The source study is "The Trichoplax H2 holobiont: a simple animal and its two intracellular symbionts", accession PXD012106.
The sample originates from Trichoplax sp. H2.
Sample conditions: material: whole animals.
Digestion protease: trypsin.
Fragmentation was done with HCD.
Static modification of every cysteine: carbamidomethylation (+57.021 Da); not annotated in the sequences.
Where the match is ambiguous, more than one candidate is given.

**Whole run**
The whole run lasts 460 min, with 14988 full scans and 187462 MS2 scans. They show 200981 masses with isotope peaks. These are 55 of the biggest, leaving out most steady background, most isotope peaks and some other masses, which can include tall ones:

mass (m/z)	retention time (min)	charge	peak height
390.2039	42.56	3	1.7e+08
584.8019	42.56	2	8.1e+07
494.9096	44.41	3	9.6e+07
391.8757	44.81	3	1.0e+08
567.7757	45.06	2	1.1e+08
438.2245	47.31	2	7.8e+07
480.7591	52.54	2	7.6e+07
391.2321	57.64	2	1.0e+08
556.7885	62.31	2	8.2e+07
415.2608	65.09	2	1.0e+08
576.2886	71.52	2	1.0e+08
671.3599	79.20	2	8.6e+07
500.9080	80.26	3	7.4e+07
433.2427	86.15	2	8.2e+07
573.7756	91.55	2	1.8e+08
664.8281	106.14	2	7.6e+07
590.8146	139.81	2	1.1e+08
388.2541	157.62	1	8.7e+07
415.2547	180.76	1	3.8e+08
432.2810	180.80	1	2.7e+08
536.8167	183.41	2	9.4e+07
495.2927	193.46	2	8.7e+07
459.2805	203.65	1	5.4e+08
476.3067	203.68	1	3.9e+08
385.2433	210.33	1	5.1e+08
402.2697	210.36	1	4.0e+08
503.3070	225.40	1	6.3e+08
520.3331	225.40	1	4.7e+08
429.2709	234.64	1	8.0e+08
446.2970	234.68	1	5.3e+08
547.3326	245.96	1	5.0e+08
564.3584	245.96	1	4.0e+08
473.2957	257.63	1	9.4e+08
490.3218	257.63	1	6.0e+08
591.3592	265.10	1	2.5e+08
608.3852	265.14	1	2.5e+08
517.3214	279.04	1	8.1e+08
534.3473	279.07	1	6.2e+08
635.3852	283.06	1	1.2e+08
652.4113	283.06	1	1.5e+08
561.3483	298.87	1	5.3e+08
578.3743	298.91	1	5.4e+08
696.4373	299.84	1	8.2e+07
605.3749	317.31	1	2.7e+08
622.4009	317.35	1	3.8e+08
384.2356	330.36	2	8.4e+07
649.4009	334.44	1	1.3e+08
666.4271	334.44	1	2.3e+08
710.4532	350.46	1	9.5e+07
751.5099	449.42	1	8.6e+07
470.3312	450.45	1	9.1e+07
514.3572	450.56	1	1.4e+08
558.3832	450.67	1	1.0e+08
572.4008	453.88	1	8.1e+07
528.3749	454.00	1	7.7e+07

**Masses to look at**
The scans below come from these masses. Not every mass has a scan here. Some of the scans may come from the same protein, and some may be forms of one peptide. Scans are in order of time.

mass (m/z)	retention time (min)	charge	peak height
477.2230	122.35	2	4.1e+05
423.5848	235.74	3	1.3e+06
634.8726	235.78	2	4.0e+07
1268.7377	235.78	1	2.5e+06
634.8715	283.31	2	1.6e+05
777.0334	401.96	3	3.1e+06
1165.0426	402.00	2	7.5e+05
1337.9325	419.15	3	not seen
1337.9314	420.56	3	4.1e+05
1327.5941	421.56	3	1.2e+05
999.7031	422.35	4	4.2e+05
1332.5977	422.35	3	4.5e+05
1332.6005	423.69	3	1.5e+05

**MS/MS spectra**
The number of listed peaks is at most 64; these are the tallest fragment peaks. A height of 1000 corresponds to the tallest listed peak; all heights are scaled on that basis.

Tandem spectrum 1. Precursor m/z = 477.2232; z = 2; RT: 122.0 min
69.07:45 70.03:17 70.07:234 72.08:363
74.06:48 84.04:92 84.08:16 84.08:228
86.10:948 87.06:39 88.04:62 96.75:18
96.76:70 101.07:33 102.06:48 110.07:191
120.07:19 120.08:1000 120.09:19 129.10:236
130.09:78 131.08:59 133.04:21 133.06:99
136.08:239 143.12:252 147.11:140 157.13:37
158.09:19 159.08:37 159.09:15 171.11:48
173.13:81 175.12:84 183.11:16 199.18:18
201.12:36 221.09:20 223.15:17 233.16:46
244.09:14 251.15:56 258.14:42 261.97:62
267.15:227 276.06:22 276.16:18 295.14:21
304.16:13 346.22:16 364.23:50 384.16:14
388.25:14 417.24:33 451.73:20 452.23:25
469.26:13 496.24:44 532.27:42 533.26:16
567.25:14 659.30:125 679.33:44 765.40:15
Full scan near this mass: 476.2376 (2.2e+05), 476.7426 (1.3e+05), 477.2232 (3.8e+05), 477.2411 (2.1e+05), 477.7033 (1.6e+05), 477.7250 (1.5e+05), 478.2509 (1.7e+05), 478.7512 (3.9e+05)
What each peak is: imm(E-H2O) (84.04); imm(K-NH3) (84.08); imm(E) (102.06); imm(F) (120.08); y1-H2O (129.10); y1-NH3 (130.09); imm(Y) (136.08); y1 (147.11); y2-H2O (258.14); a2 (267.15); y2 (276.16); b2 (295.14); y4 (496.24); y5 (659.30)
Top candidate: FFYGYEK
Probability: 65%
Source protein: FAD dependent oxidoreductase domain-containing protein (TRIADDRAFT_64116, B3S2T6, Trichoplax adhaerens), if the peptide is right

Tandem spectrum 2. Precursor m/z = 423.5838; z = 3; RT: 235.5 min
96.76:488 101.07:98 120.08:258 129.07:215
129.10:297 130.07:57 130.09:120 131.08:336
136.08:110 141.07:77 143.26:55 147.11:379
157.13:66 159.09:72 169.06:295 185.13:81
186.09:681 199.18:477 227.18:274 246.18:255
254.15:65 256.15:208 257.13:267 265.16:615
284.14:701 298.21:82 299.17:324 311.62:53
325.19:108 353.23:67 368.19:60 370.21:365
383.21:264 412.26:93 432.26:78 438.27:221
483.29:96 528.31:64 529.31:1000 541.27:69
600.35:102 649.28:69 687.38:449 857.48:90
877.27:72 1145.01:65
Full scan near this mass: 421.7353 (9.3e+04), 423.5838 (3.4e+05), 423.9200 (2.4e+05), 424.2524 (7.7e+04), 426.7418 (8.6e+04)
What each peak is: imm(Q) (101.07); y1-H2O (129.10); y1-NH3 (130.09); y1 (147.11); internal IA-CO (157.13); imm(W) (159.09); b2-NH3 (169.06); internal IA (185.13); b2 (186.09); internal LI-CO (199.18); internal LI (227.18); y2 (246.18); internal PW-CO (256.15); y4(2+) (265.16); internal PW (284.14); internal LIA (298.21); b3 (299.17); internal PWV (383.21); b4 (412.26); y3 (432.26); b5 (483.29); y4 (529.31); y5 (600.35); y6 (687.38); y8 (857.48)
Top candidate: GQLIAVSAPWVK
Probability: 99%
Source protein: FAD dependent oxidoreductase domain-containing protein (TRIADDRAFT_64116, B3S2T6, Trichoplax adhaerens)

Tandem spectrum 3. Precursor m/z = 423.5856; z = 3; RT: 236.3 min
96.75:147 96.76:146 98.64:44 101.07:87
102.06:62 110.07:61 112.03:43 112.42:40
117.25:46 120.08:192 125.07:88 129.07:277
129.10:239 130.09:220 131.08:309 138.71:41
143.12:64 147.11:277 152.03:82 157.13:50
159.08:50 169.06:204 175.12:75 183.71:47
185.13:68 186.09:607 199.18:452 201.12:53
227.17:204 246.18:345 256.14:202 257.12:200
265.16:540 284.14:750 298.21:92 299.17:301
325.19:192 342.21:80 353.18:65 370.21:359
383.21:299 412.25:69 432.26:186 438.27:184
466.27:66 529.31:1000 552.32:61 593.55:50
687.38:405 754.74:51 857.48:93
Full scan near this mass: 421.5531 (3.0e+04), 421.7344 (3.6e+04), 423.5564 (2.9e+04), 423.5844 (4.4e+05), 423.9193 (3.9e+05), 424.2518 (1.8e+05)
The same precursor as scan 2. Recurring here: that scan's b4, y1, y2, y3, y4, y4(2+), y6 and y8.
What each peak is: imm(Q) (101.07); y1-H2O (129.10); y1-NH3 (130.09); internal SA-CO (131.08); y1 (147.11); internal IA-CO (157.13); internal SA (159.08); b2-NH3 (169.06); internal IA (185.13); b2 (186.09); internal LI-CO (199.18); internal LI (227.17); y2 (246.18); internal PW-CO (256.14); y4(2+) (265.16); internal PW (284.14); internal LIA (298.21); b3 (299.17); internal PWV (383.21); b4 (412.25); y3 (432.26); b5-NH3 (466.27); y4 (529.31); y6 (687.38); y8 (857.48)
Top candidate: GQLIAVSAPWVK
Probability: 99%
Source protein: FAD dependent oxidoreductase domain-containing protein (TRIADDRAFT_64116, B3S2T6, Trichoplax adhaerens)

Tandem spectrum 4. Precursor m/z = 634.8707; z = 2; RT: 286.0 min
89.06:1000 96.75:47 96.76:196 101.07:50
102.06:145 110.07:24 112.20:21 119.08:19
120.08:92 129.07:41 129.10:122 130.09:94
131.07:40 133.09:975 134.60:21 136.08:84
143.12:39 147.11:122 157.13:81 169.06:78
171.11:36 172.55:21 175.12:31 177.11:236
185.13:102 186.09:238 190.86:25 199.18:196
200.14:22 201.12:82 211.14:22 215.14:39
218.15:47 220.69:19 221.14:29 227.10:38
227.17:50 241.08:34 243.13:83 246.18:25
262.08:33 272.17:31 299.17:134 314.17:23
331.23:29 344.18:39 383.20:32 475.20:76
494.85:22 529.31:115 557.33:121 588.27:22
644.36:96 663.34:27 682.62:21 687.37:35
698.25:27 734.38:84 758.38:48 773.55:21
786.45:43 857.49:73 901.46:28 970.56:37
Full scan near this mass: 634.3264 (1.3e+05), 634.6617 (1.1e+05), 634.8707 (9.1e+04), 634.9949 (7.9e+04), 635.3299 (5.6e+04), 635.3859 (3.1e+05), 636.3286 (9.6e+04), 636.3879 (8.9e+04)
The same neutral mass as scan 2, in a different charge state, but 50 min later. The peaks in common include scan 2's b2, b3, y1, y2, y4 and y8.
What each peak is: imm(Q) (101.07); y1-H2O (129.10); y1-NH3 (130.09); y1 (147.11); b2-NH3 (169.06); b2 (186.09); y2 (246.18); b3 (299.17); y4 (529.31); y7 (786.45); y8 (857.49); y9 (970.56)
Top candidate: GQLIAVSAPWVK
Probability: 99%
Source protein: FAD dependent oxidoreductase domain-containing protein (TRIADDRAFT_64116, B3S2T6, Trichoplax adhaerens)
Likely co-fragmented peptide: TCNVLVALEEQSPEIAK [z=3] - y2 (218.15); b2 (262.08); y3 (331.23); b4 (475.20); y5 (557.33); y6 (644.36); b7 (758.38); y8 (901.46)

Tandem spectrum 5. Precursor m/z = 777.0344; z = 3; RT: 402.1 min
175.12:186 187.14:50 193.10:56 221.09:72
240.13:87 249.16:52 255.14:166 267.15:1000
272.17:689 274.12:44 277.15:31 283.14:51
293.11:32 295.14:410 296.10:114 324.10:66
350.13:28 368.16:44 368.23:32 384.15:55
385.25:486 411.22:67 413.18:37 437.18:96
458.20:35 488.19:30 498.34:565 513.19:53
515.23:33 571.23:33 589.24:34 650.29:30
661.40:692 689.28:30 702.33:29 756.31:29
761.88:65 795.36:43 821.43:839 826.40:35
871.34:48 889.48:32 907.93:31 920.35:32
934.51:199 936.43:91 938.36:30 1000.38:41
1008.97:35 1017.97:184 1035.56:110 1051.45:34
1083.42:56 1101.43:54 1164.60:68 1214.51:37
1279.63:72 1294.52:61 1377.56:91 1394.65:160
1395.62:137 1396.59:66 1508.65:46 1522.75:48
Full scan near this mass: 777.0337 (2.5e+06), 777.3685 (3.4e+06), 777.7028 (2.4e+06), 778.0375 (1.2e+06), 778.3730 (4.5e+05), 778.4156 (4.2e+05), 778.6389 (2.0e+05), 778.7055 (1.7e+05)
What each peak is: y1 (175.12); internal YG-CO (193.10); internal YG (221.09); internal YI-CO (249.16); y2-NH3 (255.14); a2 (267.15); y2 (272.17); internal LC (274.12); internal YI (277.15); internal YE (293.11); b2 (295.14); internal CY-CO (296.10); internal CY (324.10); internal GYE (350.13); internal FYG (368.16); y3-NH3 (368.23); internal YGY (384.15); y3 (385.25); y6(2+) (411.22); internal LCY (437.18); b3 (458.20); internal EKDD (488.19); y4 (498.34); internal YGYE (513.19); b4 (515.23); y5 (661.40); b11-H2O(2+) (689.28); y12(2+) (761.88); y6 (821.43); y13(2+) (826.40); y14(2+) (907.93); y7 (934.51); y15(2+) (936.43); y16-H2O(2+) (1008.97); y16(2+) (1017.97); y8 (1035.56); y9 (1164.60); y10 (1279.63); b10 (1294.52); b11-H2O (1377.56); y11 (1394.65); b12 (1508.65); y12 (1522.75)
Top candidate: FFYGYEKDDETLCYIIPR
Probability: 99%
Source protein: FAD dependent oxidoreductase domain-containing protein (TRIADDRAFT_64116, B3S2T6, Trichoplax adhaerens)

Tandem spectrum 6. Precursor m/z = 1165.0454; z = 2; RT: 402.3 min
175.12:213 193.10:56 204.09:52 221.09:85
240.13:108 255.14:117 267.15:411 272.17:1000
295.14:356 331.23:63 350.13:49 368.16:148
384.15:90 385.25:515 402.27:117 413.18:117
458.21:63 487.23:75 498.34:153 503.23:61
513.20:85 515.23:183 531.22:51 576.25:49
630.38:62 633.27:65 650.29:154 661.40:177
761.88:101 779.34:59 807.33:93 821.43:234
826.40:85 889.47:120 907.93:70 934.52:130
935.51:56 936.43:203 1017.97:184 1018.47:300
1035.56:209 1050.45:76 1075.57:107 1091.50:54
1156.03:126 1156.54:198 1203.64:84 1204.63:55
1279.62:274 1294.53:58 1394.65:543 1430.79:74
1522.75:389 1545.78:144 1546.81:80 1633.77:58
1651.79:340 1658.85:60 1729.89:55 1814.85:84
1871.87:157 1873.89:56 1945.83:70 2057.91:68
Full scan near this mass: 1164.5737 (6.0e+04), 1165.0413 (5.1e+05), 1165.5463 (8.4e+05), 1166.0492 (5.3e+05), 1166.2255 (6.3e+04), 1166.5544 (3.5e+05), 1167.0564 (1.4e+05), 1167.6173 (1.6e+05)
The same neutral mass as scan 5, at another charge and at about the same time. Shared peaks include scan 5's y10, y11, y12, y12(2+), y13(2+), y14(2+), y15(2+) and y16(2+).
What each peak is: y1 (175.12); internal YG-CO (193.10); internal YG (221.09); y2-NH3 (255.14); a2 (267.15); y2 (272.17); b2 (295.14); internal GYE (350.13); internal FYG (368.16); internal YGY (384.15); y3 (385.25); b3 (458.21); a4 (487.23); y4 (498.34); internal YGYE (513.20); b4 (515.23); internal FYGY (531.22); y5 (661.40); y12(2+) (761.88); b6 (807.33); y6 (821.43); y13(2+) (826.40); y14(2+) (907.93); y7 (934.52); y15(2+) (936.43); y16(2+) (1017.97); y16(2+) 13C (1018.47); y8 (1035.56); b8 (1050.45); y17(2+) (1091.50); p-H2O(2+) (1156.03); p-NH3(2+) (1156.54); y10 (1279.62); b10 (1294.53); y11 (1394.65); y12 (1522.75); y13-H2O (1633.77); y13 (1651.79); y14 (1814.85); y15 (1871.87); b16 (2057.91)
Top candidate: FFYGYEKDDETLCYIIPR
Probability: 99%
Source protein: FAD dependent oxidoreductase domain-containing protein (TRIADDRAFT_64116, B3S2T6, Trichoplax adhaerens)

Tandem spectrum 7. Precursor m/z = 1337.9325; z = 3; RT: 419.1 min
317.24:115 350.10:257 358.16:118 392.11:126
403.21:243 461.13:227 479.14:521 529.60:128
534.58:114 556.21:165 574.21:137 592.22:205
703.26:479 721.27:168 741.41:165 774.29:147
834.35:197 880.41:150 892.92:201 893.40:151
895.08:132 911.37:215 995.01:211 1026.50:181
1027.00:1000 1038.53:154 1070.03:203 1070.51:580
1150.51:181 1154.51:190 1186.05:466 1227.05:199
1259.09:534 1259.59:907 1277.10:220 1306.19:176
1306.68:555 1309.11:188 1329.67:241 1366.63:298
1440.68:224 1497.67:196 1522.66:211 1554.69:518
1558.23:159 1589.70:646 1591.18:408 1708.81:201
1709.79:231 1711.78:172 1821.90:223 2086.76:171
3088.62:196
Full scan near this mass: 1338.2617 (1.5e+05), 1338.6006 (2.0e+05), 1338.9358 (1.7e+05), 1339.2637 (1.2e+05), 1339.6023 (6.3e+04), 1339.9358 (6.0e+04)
What each peak is: internal SM[Oxidation]D (350.10); y3 (403.21); internal ESM[Oxidation]D (479.14); b5-H2O (574.21); b5 (592.22); b6-H2O (703.26); b6 (721.27); b7 (834.35); y15(2+) (892.92); y7 (911.37); y18(2+) (1026.50); y19(2+) (1070.03); y9 (1154.51); y22(2+) (1259.09); y22(2+) 13C (1259.59); y28(2+) (1589.70); y14-H2O (1709.79)
Top candidate: LESM[Oxidation]DEIANDFDVFACSPGLGAFELLKDETM[Oxidation]MPMR
Probability: 45%
Other possibilities: LESM[Oxidation]DEIANDFDVFACSPGLGAFELLKDETMM[Oxidation]PMR [45%]
The site of the modification is ambiguous.
Source protein: FAD dependent oxidoreductase domain-containing protein (TRIADDRAFT_64116, B3S2T6, Trichoplax adhaerens)

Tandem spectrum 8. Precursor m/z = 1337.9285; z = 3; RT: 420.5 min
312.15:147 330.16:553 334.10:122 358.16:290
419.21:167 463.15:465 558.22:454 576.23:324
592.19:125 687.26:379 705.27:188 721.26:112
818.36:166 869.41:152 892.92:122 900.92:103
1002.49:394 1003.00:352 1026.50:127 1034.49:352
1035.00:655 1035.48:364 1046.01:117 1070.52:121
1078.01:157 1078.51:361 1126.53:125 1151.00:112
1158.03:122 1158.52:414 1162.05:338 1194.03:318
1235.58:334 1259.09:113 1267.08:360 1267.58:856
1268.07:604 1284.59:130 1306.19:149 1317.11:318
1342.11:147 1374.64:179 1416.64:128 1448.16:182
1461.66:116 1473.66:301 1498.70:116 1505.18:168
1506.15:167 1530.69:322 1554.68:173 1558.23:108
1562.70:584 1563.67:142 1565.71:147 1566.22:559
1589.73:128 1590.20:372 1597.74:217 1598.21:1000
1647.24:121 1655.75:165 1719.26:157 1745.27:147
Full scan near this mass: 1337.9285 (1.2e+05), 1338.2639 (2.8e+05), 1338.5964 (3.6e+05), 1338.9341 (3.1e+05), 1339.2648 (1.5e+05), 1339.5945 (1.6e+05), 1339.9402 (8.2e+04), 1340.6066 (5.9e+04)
What each peak is: b3-H2O (312.15); b3 (330.16); internal SMD (334.10); internal DEI (358.16); y3 (419.21); internal ESMD (463.15); b5-H2O (558.22); b5 (576.23); b6-H2O (687.26); b6 (705.27); b7 (818.36); y15(2+) (900.92); y18(2+) (1034.49); y19-CH4SO(2+) (1046.01); y19(2+) (1078.01); y19(2+) 13C (1078.51); y20(2+) (1158.03); y22(2+) (1267.08); y22(2+) 13C (1267.58); y26(2+) (1505.18); y13-NH3 (1655.75)
Top candidate: LESMDEIANDFDVFACSPGLGAFELLKDETM[Oxidation]MPM[Oxidation]R
Probability: 45%
Other possibilities: LESMDEIANDFDVFACSPGLGAFELLKDETMM[Oxidation]PM[Oxidation]R [40%]
The site of the modification is ambiguous.
Source protein: FAD dependent oxidoreductase domain-containing protein (TRIADDRAFT_64116, B3S2T6, Trichoplax adhaerens)

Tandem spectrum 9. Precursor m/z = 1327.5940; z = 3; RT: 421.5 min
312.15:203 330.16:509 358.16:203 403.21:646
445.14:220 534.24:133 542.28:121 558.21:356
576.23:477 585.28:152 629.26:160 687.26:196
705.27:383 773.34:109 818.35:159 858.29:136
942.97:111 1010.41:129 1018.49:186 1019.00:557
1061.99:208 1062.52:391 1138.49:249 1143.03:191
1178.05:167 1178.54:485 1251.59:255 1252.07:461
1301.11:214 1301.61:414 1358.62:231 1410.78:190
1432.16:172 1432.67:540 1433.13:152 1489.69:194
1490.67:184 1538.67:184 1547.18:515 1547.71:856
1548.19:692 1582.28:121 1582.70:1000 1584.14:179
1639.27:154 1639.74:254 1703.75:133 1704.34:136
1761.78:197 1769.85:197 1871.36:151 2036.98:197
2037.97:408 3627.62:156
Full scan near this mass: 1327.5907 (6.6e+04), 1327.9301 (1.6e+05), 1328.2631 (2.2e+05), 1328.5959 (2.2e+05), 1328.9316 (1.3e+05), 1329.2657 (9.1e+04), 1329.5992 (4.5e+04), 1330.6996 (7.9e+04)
What each peak is: -
Top candidate: none found

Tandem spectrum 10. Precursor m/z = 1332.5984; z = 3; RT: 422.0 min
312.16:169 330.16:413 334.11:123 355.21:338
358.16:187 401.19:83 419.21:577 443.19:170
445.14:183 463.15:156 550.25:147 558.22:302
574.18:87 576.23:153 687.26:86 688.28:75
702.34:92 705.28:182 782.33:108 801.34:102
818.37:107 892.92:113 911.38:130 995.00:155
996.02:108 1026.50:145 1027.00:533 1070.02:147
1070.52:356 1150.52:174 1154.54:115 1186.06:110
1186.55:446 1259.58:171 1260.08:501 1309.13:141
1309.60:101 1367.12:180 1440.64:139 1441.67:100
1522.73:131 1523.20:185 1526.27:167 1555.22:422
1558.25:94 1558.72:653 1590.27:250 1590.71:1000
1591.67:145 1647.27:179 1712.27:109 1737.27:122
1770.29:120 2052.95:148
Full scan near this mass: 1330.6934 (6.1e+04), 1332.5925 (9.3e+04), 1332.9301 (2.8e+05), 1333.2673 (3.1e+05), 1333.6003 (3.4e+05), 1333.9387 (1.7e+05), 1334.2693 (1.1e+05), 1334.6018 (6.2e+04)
What each peak is: b3-H2O (312.16); b3 (330.16); internal SMD (334.11); y3-CH4SO (355.21); internal DEI (358.16); y3-H2O (401.19); y3 (419.21); b4-H2O (443.19); internal ESMD (463.15); y4 (550.25); b5-H2O (558.22); b5 (576.23); b6-H2O (687.26); b6 (705.28); y6 (782.33); b7 (818.37); y15(2+) (892.92); y7 (911.38); y18(2+) (1026.50); y19(2+) (1070.02); y19(2+) 13C (1070.52)
Top candidate: LESMDEIANDFDVFACSPGLGAFELLKDETMMPM[Oxidation]R
Probability: 90%
Source protein: FAD dependent oxidoreductase domain-containing protein (TRIADDRAFT_64116, B3S2T6, Trichoplax adhaerens)

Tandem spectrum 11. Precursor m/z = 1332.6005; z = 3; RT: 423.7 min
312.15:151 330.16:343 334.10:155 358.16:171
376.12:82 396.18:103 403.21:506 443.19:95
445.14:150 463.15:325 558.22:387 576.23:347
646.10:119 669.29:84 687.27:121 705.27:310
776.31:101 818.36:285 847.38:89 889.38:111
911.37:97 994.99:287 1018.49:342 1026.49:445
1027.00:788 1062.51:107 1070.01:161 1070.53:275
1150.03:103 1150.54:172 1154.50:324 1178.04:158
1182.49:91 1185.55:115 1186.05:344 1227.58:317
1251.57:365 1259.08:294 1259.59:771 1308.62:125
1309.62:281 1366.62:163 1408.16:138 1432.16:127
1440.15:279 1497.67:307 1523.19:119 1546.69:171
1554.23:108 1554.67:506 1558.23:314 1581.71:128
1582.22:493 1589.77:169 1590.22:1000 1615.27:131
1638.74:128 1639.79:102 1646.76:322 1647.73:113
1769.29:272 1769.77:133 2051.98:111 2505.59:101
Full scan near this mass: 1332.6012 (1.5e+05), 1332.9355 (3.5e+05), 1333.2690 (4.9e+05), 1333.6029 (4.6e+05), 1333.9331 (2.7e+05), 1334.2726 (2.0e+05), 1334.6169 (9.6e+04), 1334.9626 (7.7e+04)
What each peak is: b3-H2O (312.15); b3 (330.16); internal SMD (334.10); internal DEI (358.16); internal MDE (376.12); y3 (403.21); b4-H2O (443.19); internal ESMD (463.15); b5-H2O (558.22); b5 (576.23); b6-H2O (687.27); b6 (705.27); b7 (818.36); b8 (889.38); y7 (911.37); y18(2+) (1026.49); y18(2+) 13C (1027.00); y19(2+) (1070.01); y20(2+) (1150.03); y20(2+) 13C (1150.54); y9 (1154.50); y21(2+) (1185.55); y22(2+) (1259.08); y22(2+) 13C (1259.59); y23(2+) (1308.62); y27(2+) (1554.23); y13-H2O (1638.74); y18 (2051.98)
Top candidate: LESMDEIANDFDVFACSPGLGAFELLKDETM[Oxidation]MPMR
Probability: 45%
Other possibilities: LESMDEIANDFDVFACSPGLGAFELLKDETMM[Oxidation]PMR [40%]
The site of the modification is ambiguous.
Source protein: FAD dependent oxidoreductase domain-containing protein (TRIADDRAFT_64116, B3S2T6, Trichoplax adhaerens)

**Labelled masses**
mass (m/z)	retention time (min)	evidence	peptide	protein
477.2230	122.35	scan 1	FFYGYEK (uncertain)	FAD dependent oxidoreductase domain-containing protein (B3S2T6), if the peptide is right
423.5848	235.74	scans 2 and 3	GQLIAVSAPWVK	FAD dependent oxidoreductase domain-containing protein (B3S2T6)
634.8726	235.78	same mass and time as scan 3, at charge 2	GQLIAVSAPWVK	FAD dependent oxidoreductase domain-containing protein (B3S2T6)
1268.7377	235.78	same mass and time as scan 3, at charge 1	GQLIAVSAPWVK	FAD dependent oxidoreductase domain-containing protein (B3S2T6)
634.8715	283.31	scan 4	GQLIAVSAPWVK	FAD dependent oxidoreductase domain-containing protein (B3S2T6)
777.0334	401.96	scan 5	FFYGYEKDDETLCYIIPR	FAD dependent oxidoreductase domain-containing protein (B3S2T6)
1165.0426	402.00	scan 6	FFYGYEKDDETLCYIIPR	FAD dependent oxidoreductase domain-containing protein (B3S2T6)
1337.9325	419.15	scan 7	LESM[Oxidation]DEIANDFDVFACSPGLGAFELLKDETM[Oxidation]MPMR (site uncertain)	FAD dependent oxidoreductase domain-containing protein (B3S2T6)
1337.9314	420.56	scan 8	LESMDEIANDFDVFACSPGLGAFELLKDETM[Oxidation]MPM[Oxidation]R (site uncertain)	FAD dependent oxidoreductase domain-containing protein (B3S2T6)
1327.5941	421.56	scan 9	unlabelled	-
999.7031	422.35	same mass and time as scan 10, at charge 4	LESMDEIANDFDVFACSPGLGAFELLKDETMMPM[Oxidation]R	FAD dependent oxidoreductase domain-containing protein (B3S2T6)
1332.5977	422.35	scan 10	LESMDEIANDFDVFACSPGLGAFELLKDETMMPM[Oxidation]R	FAD dependent oxidoreductase domain-containing protein (B3S2T6)
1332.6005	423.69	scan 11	LESMDEIANDFDVFACSPGLGAFELLKDETM[Oxidation]MPMR (site uncertain)	FAD dependent oxidoreductase domain-containing protein (B3S2T6)

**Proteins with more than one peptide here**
- Scans 2, 3, 4, 5, 6, 7, 8, 10 and 11: 3 peptides of FAD dependent oxidoreductase domain-containing protein (TRIADDRAFT_64116, B3S2T6, Trichoplax adhaerens). These scans cover residues 194-258 of its 370 residues. Scan 1 may belong here too.